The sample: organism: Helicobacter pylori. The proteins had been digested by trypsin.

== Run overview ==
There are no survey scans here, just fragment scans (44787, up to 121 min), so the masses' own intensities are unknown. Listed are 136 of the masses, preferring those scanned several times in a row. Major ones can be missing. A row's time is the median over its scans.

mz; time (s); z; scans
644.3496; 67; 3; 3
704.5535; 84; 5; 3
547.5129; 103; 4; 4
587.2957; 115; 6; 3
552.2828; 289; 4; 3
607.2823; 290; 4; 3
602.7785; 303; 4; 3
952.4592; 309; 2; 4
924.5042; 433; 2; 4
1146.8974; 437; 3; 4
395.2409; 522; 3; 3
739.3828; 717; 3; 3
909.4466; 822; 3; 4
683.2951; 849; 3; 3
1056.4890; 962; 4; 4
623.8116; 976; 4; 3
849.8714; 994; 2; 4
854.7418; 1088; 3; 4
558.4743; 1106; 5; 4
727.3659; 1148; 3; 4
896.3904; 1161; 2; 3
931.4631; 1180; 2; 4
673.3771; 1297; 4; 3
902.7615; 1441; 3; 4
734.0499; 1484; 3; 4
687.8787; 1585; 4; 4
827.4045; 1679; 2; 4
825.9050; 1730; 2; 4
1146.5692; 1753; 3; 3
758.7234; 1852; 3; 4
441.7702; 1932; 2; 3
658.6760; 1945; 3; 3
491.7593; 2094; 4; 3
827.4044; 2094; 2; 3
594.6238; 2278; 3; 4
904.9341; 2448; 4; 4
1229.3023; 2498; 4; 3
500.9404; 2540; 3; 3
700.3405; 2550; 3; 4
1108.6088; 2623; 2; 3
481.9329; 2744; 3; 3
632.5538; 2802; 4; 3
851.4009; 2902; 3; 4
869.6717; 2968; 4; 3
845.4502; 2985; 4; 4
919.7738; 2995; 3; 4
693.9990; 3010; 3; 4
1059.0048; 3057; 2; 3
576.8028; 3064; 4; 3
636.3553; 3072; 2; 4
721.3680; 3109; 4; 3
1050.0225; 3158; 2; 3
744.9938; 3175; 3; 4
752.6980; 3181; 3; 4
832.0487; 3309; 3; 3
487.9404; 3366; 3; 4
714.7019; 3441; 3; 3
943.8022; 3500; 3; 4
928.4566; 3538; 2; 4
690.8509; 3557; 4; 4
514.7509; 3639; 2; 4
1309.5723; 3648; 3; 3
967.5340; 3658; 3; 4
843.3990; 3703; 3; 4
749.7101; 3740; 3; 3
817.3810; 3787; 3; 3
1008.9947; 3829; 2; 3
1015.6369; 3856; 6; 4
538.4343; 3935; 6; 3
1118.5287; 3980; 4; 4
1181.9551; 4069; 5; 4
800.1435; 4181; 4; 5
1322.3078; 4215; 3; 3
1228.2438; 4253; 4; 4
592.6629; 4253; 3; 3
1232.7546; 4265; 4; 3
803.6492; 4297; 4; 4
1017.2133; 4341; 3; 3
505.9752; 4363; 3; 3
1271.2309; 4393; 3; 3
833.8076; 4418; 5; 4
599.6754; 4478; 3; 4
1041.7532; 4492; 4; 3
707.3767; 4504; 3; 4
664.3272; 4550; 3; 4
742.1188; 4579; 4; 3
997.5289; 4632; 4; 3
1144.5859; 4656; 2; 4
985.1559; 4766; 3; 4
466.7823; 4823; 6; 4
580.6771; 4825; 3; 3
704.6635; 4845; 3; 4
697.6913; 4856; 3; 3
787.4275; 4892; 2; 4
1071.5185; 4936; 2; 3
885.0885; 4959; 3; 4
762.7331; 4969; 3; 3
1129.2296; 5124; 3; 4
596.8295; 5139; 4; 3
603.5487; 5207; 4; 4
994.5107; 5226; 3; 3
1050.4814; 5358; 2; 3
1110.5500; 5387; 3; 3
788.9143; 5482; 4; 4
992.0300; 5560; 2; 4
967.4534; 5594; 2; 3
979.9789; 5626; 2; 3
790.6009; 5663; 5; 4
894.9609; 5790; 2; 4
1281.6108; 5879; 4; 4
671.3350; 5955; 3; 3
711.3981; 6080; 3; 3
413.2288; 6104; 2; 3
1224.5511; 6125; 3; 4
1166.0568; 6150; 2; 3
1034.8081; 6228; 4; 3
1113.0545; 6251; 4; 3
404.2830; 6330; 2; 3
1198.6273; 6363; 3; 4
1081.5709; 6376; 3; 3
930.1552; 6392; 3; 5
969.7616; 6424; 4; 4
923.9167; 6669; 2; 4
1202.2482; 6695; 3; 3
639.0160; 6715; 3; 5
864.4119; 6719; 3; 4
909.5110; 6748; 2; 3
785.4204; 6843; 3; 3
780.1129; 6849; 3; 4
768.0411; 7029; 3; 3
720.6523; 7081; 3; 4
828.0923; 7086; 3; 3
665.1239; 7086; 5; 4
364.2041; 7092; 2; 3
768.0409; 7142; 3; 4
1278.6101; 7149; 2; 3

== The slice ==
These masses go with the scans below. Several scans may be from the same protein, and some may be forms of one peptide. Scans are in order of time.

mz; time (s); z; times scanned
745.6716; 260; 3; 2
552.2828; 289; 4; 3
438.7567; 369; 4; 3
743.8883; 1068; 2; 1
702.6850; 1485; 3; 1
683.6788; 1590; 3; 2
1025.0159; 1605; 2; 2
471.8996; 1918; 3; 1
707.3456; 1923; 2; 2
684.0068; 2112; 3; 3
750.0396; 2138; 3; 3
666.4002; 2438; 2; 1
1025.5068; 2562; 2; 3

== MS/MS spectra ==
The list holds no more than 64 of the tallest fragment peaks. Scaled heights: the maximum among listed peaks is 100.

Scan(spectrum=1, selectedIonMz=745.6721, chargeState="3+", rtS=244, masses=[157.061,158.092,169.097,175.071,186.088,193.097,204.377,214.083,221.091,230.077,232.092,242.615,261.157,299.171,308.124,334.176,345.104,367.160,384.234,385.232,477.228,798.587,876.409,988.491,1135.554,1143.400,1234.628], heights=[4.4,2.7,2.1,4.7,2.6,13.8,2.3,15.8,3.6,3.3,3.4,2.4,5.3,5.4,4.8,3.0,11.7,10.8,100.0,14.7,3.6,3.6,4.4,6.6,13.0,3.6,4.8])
Assignment: SSGYVDNDYVFLFHNTDNK (confidence 0.90)
Annotation: b2-H2O 157.061 | b2 175.071 | b3-H2O 214.083 | b3 232.092 | y2 261.157 | int SGY 308.124 | int DND 345.104 | y4 477.228 | y8 988.491 | y9 1135.554 | y10 1234.628

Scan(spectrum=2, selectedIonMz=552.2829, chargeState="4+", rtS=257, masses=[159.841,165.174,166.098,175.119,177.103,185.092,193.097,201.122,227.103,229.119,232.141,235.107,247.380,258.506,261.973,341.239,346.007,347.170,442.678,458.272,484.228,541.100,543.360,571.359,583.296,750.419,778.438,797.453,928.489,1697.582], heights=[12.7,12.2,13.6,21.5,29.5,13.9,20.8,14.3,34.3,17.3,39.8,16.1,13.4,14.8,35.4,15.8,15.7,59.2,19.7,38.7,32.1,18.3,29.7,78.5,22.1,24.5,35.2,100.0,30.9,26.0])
Assignment: RSTILPEMIGFTYNVHN(deam)GR (confidence 0.99)
Annotation: y1 175.119 | int PE 227.103 | y2 232.141 | y3 347.170 | b4 458.272 | y4 484.228 | a5 543.360 | b5 571.359 | y5 583.296 | b7 797.453 | b8 928.489

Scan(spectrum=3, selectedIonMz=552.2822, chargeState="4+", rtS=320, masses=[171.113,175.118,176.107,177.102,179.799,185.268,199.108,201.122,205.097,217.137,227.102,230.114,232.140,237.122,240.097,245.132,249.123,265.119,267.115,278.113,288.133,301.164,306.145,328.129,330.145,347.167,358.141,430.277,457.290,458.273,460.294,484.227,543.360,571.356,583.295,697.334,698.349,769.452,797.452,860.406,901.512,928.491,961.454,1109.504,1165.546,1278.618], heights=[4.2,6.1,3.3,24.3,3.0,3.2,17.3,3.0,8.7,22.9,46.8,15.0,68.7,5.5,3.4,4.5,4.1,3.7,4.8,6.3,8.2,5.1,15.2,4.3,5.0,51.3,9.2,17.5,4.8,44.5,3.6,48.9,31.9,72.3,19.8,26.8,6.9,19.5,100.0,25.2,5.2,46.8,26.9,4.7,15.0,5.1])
Same precursor as scan 2. Recurring here: scan 2's b5, b7, b8, y1, y2, y3, y4 and y5.
Assignment: RSTILPEMIGFTYNVHN(deam)GR (confidence 0.99)
Annotation: int IG 171.113 | y1 175.118 | int GF-CO 177.102 | int PE-CO 199.108 | int GF 205.097 | int MI-CO 217.137 | int PE 227.102 | y2 232.140 | int TY-CO 237.122 | int MI 245.132 | int FT 249.123 | int TY 265.119 | int YN 278.113 | int GFT-H2O 288.133 | int GFT 306.145 | y3-NH3 330.145 | y3 347.167 | int PEM 358.141 | a4 430.277 | b4 458.273 | y4 484.227 | a5 543.360 | b5 571.356 | y5 583.295 | y6 697.334 | y6 iso1 698.349 | a7 769.452 | b7 797.452 | y7 860.406 | b8 928.491 | y8 961.454 | y10 1165.546 | y11 1278.618

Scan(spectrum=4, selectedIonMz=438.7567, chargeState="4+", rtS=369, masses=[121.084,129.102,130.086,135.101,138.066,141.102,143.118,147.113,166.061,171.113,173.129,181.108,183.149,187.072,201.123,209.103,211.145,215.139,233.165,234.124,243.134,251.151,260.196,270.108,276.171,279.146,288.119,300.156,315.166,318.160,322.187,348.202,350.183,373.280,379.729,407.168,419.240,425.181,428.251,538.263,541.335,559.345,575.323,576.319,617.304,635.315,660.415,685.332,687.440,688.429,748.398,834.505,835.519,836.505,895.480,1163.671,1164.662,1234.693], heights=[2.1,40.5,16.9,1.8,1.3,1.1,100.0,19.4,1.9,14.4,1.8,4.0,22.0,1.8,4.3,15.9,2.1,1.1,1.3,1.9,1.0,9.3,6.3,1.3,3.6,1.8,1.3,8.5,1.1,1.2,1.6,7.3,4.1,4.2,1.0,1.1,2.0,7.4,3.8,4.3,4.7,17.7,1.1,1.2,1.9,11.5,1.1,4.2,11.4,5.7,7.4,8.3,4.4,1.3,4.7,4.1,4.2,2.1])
Assignment: GLPLHATDIFKGELLK (confidence 0.99)
Annotation: y1-H2O 129.102 | y1-NH3 130.086 | a2 143.118 | y1 147.113 | b2 171.113 | int HA-CO 181.108 | int LP-CO 183.149 | int GE 187.072 | int HA 209.103 | int LP 211.145 | int EL-CO 215.139 | int EL 243.134 | int LH 251.151 | y2 260.196 | int ATD-H2O 270.108 | int FK 276.171 | int ATD 288.119 | int GEL 300.156 | int KGE 315.166 | int LHA 322.187 | int PLH 348.202 | y3 373.280 | int PLHA 419.240 | int HATD 425.181 | int KGEL 428.251 | y5-H2O 541.335 | y5 559.345 | int PLHATD 635.315 | y6 687.440 | y7 834.505 | y7 iso1 835.519 | y10 1163.671 | y10 iso1 1164.662 | y11 1234.693

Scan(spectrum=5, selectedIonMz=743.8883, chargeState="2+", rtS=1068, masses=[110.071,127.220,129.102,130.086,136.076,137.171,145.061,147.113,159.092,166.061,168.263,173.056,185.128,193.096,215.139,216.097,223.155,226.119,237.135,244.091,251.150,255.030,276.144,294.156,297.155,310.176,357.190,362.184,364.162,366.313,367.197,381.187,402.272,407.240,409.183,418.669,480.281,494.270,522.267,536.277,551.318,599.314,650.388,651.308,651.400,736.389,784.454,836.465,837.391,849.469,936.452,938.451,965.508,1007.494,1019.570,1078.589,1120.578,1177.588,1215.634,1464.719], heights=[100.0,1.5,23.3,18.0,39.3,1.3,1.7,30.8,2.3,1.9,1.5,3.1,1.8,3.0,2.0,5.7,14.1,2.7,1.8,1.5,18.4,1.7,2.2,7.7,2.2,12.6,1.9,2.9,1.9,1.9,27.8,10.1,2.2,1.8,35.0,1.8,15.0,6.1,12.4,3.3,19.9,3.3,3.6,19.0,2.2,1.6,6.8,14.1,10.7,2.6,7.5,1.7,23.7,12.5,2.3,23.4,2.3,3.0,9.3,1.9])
Assignment: DGVHLEWVALGYK (confidence 0.99)
Annotation: imm(H) 110.071 | y1-H2O 129.102 | y1-NH3 130.086 | imm(Y) 136.076 | a2 145.061 | y1 147.113 | imm(W) 159.092 | b2 173.056 | int AL 185.128 | int HL-CO 223.155 | int VH 237.135 | int HL 251.150 | int GVH 294.156 | y2 310.176 | int WVA 357.190 | y3 367.197 | a4 381.187 | int GVHL 407.240 | b4 409.183 | y4 480.281 | a5 494.270 | b5 522.267 | y5 551.318 | y6 650.388 | b6 651.308 | y6 iso1 651.400 | y7 836.465 | b7 837.391 | b8 936.452 | y8 965.508 | b9 1007.494 | y9 1078.589 | b10 1120.578 | b11 1177.588

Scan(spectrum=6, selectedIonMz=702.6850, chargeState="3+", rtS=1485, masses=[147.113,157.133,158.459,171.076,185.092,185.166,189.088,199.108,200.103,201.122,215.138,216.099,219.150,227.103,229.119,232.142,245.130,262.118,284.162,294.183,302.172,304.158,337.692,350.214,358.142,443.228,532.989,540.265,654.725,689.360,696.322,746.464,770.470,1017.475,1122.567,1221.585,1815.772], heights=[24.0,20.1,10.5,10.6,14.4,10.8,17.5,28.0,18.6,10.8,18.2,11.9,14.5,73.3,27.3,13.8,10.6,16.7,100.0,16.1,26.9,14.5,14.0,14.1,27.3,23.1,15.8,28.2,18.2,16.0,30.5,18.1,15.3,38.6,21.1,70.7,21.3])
Assignment: STILPEMIGFTYNVH(cam)NGR (confidence 0.35) or something else (confidence 0.65)
Annotation: b2-H2O 171.076 | b2 189.088 | y2 232.142 | b3-H2O 284.162 | b3 302.172 | int PEM 358.142 | y4 540.265 | y8 1017.475 | y10 1221.585

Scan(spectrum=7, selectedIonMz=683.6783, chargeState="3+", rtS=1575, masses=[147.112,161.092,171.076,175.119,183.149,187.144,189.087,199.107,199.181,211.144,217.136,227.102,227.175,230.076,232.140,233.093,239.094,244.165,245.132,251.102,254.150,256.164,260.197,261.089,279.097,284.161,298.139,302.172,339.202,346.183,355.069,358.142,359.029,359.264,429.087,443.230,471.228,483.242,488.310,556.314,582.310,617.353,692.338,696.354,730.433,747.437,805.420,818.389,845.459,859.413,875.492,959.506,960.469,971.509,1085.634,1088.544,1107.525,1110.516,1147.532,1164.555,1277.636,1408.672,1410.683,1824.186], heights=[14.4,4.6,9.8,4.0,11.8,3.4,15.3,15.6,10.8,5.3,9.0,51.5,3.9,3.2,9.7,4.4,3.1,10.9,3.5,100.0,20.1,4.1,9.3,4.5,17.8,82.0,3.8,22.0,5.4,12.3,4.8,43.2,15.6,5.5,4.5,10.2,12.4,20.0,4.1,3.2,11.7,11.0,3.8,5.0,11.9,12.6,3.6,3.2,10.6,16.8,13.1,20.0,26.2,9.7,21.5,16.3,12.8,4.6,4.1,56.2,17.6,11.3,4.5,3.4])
Assignment: STILPEMIGFTYNVHNGR (confidence 0.99)
Annotation: a2 161.092 | b2-H2O 171.076 | y1 175.119 | b2 189.087 | y2 232.140 | b3-H2O 284.161 | b3 302.172 | y3 346.183 | int PEM 358.142 | int LPEM 471.228 | y4 483.242 | y5 582.310 | y6 696.354 | y7 859.413 | y8 960.469 | y9 1107.525 | y10-NH3 1147.532 | y10 1164.555 | y11 1277.636 | y12 1408.672
Probable co-eluting peptide: DYENDLEEVLK, charge 2, m/z 683.82; its peaks: y1 147.112 | y2 260.197 | b2 279.097 | y3 359.264 | y4 488.310 | y5 617.353 | y6 730.433 | y7 845.459 | y8 959.506 | y9 1088.544

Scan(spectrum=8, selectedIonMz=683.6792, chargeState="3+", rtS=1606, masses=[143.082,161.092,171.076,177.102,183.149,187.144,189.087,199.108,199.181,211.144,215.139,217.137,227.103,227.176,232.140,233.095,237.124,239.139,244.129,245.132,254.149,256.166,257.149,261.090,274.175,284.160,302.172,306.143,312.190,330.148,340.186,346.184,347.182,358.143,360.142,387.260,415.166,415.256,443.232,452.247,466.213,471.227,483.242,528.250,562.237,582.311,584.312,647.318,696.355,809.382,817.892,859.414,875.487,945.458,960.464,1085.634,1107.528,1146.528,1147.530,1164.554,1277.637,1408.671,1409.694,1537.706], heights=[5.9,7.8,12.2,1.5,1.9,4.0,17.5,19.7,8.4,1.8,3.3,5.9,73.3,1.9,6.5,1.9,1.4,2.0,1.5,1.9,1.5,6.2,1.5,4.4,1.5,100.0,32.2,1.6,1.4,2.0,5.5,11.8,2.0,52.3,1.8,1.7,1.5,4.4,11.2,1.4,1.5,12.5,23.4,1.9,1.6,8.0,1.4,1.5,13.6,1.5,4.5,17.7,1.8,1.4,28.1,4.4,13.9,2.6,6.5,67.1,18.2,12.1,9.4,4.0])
The same precursor as scan 7. Shared peaks include that scan's y5, y6, y7, y8, y9, y10, y11 and y12.
Assignment: STILPEMIGFTYNVHNGR (confidence 0.99)
Annotation: a2 161.092 | b2-H2O 171.076 | int LP-CO 183.149 | int TI-CO 187.144 | b2 189.087 | int PE-CO 199.108 | int IL-CO 199.181 | int LP 211.144 | int TI 215.139 | int MI-CO 217.137 | int PE 227.103 | int IL 227.176 | y2 232.140 | int EM-CO 233.095 | int MI 245.132 | int EM 261.090 | a3 274.175 | b3-H2O 284.160 | b3 302.172 | int GFT 306.143 | int LPE 340.186 | y3 346.184 | y3 iso1 347.182 | int PEM 358.143 | a4 387.260 | b4 415.256 | y4-NH3 466.213 | int LPEM 471.227 | y4 483.242 | int PEMIG 528.250 | y5 582.311 | y6 696.355 | y14-NH3++ 809.382 | y14++ 817.892 | y7 859.414 | y8 960.464 | y9 1107.528 | y10-NH3 1147.530 | y10 1164.554 | y11 1277.637 | y12 1408.671 | y12 iso1 1409.694

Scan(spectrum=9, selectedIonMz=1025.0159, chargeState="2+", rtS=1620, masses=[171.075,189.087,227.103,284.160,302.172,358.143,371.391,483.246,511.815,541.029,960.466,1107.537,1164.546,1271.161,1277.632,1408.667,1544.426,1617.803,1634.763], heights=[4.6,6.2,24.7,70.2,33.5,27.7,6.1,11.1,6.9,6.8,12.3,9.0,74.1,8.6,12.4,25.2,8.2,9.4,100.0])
The same neutral mass as scan 8, in a different charge state and at about the same time. Shared peaks include that scan's b2, b3, y4, y8, y9, y10, y11 and y12.
Assignment: STILPEMIGFTYNVHNGR (confidence 0.99)
Annotation: b2-H2O 171.075 | b2 189.087 | int PE 227.103 | b3-H2O 284.160 | b3 302.172 | int PEM 358.143 | y4 483.246 | y8 960.466 | y9 1107.537 | y10 1164.546 | y11 1277.632 | y12 1408.667 | y14 1634.763

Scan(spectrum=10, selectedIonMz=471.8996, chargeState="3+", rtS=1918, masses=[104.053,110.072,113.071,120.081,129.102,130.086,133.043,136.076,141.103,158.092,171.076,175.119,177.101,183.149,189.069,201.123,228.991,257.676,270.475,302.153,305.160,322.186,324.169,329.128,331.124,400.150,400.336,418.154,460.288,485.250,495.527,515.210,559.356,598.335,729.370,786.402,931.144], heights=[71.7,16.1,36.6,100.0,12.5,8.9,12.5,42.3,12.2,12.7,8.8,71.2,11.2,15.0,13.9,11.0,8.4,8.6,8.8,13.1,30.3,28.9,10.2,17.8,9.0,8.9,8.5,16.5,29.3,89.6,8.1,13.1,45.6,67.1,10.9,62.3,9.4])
Assignment: TDNSPIGMLYFR (confidence 0.99)
Annotation: imm(M) 104.053 | imm(F) 120.081 | imm(Y) 136.076 | y1-NH3 158.092 | y1 175.119 | int GM 189.069 | int IGM 302.153 | y2-NH3 305.160 | y2 322.186 | b3 331.124 | b4-H2O 400.150 | b4 418.154 | y3 485.250 | b5 515.210 | y4 598.335 | y5 729.370 | y6 786.402

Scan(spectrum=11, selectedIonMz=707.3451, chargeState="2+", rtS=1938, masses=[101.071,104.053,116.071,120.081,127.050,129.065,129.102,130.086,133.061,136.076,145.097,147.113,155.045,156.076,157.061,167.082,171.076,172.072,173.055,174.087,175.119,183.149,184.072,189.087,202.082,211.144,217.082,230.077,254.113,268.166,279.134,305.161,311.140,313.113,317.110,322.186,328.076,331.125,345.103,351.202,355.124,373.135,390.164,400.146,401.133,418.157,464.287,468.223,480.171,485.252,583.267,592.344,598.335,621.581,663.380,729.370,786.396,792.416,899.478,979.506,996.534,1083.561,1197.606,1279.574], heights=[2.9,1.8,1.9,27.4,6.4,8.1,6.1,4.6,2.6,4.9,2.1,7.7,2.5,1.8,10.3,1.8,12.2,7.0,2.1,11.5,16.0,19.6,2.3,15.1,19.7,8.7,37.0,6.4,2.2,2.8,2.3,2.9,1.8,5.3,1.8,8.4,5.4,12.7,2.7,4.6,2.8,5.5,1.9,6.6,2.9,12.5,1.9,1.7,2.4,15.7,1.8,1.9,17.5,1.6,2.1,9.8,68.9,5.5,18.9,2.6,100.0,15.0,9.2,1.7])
Same neutral mass as scan 10, at another charge and at about the same time. Recurring here: that scan's b3, b4, y1, y2, y3, y4, y5 and y6.
Assignment: TDNSPIGMLYFR (confidence 0.99)
Annotation: imm(M) 104.053 | imm(F) 120.081 | imm(Y) 136.076 | int NS-CO 174.087 | y1 175.119 | int PI-CO 183.149 | int NS-H2O 184.072 | a2 189.087 | int NS 202.082 | int PI 211.144 | b2 217.082 | int DN 230.077 | int PIG 268.166 | y2-NH3 305.161 | int YF 311.140 | b3-H2O 313.113 | int DNS 317.110 | y2 322.186 | b3 331.125 | a4 390.164 | b4-H2O 400.146 | b4-NH3 401.133 | b4 418.157 | y3-NH3 468.223 | y3 485.252 | y4 598.335 | y5 729.370 | y6 786.396 | y7 899.478 | y8-NH3 979.506 | y8 996.534 | y9 1083.561 | y10 1197.606

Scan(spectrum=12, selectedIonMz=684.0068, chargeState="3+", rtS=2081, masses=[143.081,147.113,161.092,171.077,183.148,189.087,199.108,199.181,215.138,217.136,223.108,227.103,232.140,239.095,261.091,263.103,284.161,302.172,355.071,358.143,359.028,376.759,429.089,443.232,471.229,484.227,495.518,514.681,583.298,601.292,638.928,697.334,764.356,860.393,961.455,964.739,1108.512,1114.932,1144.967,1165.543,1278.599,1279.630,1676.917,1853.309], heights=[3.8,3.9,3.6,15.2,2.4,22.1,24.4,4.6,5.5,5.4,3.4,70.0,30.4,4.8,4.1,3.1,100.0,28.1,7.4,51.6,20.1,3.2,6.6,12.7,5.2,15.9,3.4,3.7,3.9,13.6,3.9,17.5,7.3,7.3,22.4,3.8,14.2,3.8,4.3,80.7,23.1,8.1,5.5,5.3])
Against scan 9, the neutral mass is about 0.98 Da heavier. The peaks in common include that scan's b2 and b3. Shifted by that mass: scan 9's y4 to 484.227, y8 to 961.455, y9 to 1108.512, y10 to 1165.543, y11 to 1278.599.
Assignment: STILPEMIGFTYNVHN(deam)GR (confidence 0.98)
Annotation: a2 161.092 | b2-H2O 171.077 | b2 189.087 | int PE-CO 199.108 | int TI 215.138 | int PE 227.103 | y2 232.140 | int EM 261.091 | b3-H2O 284.161 | b3 302.172 | int PEM 358.143 | int LPEM 471.229 | y4 484.227 | y5 583.298 | y6 697.334 | y7 860.393 | y8 961.455 | y9 1108.512 | y10 1165.543 | y11 1278.599

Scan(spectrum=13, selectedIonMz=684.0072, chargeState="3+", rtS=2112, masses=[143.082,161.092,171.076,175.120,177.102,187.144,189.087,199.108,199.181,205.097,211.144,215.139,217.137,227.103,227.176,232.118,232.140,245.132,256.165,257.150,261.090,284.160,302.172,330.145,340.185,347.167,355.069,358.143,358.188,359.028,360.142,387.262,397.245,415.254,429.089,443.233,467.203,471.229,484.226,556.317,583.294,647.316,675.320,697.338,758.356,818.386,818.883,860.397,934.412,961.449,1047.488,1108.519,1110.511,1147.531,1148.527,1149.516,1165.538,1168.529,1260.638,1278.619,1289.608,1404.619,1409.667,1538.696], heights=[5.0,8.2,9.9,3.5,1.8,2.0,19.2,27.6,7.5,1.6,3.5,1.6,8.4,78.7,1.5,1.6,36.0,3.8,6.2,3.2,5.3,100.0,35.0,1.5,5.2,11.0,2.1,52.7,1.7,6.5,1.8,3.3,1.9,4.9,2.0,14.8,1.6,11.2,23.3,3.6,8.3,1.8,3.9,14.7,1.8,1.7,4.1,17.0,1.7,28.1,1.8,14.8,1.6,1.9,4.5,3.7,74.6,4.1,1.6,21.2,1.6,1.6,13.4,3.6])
The same precursor as scan 12. Recurring here: scan 12's y4, y5, y6, y7, y8, y9, y10 and y11.
Assignment: STILPEMIGFTYNVHN(deam)GR (confidence 0.99)
Annotation: a2 161.092 | b2-H2O 171.076 | y1 175.120 | int GF-CO 177.102 | int TI-CO 187.144 | b2 189.087 | int PE-CO 199.108 | int IL-CO 199.181 | int GF 205.097 | int LP 211.144 | int TI 215.139 | int MI-CO 217.137 | int PE 227.103 | int IL 227.176 | y2 232.140 | int MI 245.132 | int EM 261.090 | b3-H2O 284.160 | b3 302.172 | y3-NH3 330.145 | int LPE 340.185 | y3 347.167 | int PEM 358.143 | a4 387.262 | b4-H2O 397.245 | b4 415.254 | y4-NH3 467.203 | int LPEM 471.229 | y4 484.226 | y5 583.294 | int PEMIGF 675.320 | y6 697.338 | y14++ 818.386 | y7 860.397 | y8 961.449 | y9 1108.519 | y10-H2O 1147.531 | y10-NH3 1148.527 | y10-NH3 iso1 1149.516 | y10 1165.538 | y11 1278.619 | y12 1409.667 | y13 1538.696

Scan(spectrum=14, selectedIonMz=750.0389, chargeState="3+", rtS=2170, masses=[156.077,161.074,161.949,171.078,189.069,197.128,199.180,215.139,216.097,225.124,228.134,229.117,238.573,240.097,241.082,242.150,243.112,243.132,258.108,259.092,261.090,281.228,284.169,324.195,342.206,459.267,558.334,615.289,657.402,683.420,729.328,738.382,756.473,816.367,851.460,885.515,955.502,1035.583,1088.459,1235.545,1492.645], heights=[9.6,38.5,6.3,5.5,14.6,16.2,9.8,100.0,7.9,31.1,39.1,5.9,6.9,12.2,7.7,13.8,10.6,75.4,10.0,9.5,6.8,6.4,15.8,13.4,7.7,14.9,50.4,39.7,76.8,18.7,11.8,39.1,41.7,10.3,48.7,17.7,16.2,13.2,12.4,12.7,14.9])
Assignment: (cam)-MEEINREEFQEVVVNIGR (confidence 0.25) or MEE(cam)INREEFQEVVVNIGR (confidence 0.15) or MEEINRE(cam)EFQEVVVNIGR (confidence 0.15) or MEEINREE(cam)FQEVVVNIGR (confidence 0.15) or something else (confidence 0.30)
Same sequence; the site is what is uncertain.
Annotation, taking the likeliest candidate: a1 161.074 | b1 189.069 | y4 459.267 | y5 558.334 | y6 657.402 | y7 756.473 | y8 885.515 | b8 1088.459 | b9 1235.545 | b11 1492.645

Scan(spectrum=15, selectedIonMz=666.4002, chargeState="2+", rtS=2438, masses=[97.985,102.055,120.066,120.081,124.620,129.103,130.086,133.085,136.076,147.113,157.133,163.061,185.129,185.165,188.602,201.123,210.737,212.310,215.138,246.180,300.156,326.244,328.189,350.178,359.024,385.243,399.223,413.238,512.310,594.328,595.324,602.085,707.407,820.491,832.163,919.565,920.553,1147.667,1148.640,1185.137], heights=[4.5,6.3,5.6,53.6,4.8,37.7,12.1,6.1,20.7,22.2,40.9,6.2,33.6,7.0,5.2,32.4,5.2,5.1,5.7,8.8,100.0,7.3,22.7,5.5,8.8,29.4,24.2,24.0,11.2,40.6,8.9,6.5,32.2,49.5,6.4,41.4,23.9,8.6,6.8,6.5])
Assignment: IADIVILGGSFVK (confidence 0.99)
Annotation: imm(F) 120.081 | y1-H2O 129.103 | y1-NH3 130.086 | y1 147.113 | a2 157.133 | b2 185.129 | y2 246.180 | b3 300.156 | int IVI 326.244 | int DIV 328.189 | a4 385.243 | int ADIV 399.223 | b4 413.238 | b5 512.310 | y6 594.328 | y6 iso1 595.324 | y7 707.407 | y8 820.491 | y9 919.565 | y9 iso1 920.553 | y11 1147.667

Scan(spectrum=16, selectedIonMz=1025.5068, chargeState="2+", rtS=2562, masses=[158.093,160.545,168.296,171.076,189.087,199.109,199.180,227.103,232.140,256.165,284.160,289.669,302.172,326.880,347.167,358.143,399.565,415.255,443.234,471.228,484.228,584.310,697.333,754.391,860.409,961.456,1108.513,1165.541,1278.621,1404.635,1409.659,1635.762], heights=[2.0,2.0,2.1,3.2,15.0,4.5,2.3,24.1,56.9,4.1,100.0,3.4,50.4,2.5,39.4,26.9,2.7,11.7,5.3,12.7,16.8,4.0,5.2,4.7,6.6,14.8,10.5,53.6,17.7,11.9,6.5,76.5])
The same neutral mass as scan 12, in a different charge state, but 8 min later. Recurring here: that scan's y2, y4, y6, y7, y8, y9, y10 and y11.
Assignment: STILPEMIGFTYNVHN(deam)GR (confidence 0.99)
Annotation: y1-NH3 158.093 | b2-H2O 171.076 | b2 189.087 | int PE-CO 199.109 | int PE 227.103 | y2 232.140 | b3-H2O 284.160 | b3 302.172 | y3 347.167 | int PEM 358.143 | b4 415.255 | int LPEM 471.228 | y4 484.228 | y6 697.333 | b7-H2O 754.391 | y7 860.409 | y8 961.456 | y9 1108.513 | y10 1165.541 | y11 1278.621 | y12 1409.659 | y14 1635.762

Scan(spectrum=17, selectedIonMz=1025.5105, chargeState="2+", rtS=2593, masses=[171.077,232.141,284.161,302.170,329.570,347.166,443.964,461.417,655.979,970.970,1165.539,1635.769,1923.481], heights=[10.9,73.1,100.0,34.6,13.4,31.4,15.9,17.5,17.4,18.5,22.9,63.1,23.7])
Same neutral mass as scan 13, in a different charge state, but 8 min later. Shared peaks include scan 13's b3, y2, y3 and y10.
Assignment: STILPEMIGFTYNVHN(deam)GR (confidence 0.90)
Annotation: b2-H2O 171.077 | y2 232.141 | b3-H2O 284.161 | b3 302.170 | y3 347.166 | y10 1165.539 | y14 1635.769

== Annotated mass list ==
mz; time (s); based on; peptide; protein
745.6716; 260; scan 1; SSGYVDNDYVFLFHNTDNK; yccM
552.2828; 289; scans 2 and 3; RSTILPEMIGFTYNVHN(deam)GR; rpsS
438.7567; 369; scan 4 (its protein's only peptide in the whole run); GLPLHATDIFKGELLK; DUF262 domain-containing protein (A0ABD7CDZ7) (rests on one peptide)
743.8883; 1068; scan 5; DGVHLEWVALGYK; pqqE
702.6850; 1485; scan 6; STILPEMIGFTYNVH(cam)NGR (only a guess); rpsS, if the peptide is right
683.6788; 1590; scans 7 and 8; STILPEMIGFTYNVHNGR; rpsS
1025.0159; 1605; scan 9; STILPEMIGFTYNVHNGR; rpsS
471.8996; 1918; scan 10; TDNSPIGMLYFR; pqqE
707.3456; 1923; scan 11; TDNSPIGMLYFR; pqqE
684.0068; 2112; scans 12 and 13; STILPEMIGFTYNVHN(deam)GR; rpsS
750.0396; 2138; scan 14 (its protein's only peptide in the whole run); (cam)-MEEINREEFQEVVVNIGR (only a guess); rpsE, if the peptide is right (rests on one peptide)
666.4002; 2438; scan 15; IADIVILGGSFVK; 3-deoxy-D-manno-octulosonic acid transferase (A0AB74KLV6)
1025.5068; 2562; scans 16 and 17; STILPEMIGFTYNVHN(deam)GR; rpsS

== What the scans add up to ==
- Scans 2, 3, 7, 8, 9, 12, 13, 16 and 17: 2 peptides of Small ribosomal subunit protein uS19 (rpsS, P56026). These scans cover residues 37-55 of its 93 residues. Scan 6 may belong here too.
- Scans 5, 10 and 11: 2 peptides of Zinc protease PqqE (pqqE, O25656). These scans cover residues 163-174 and 270-282 of its 444 residues.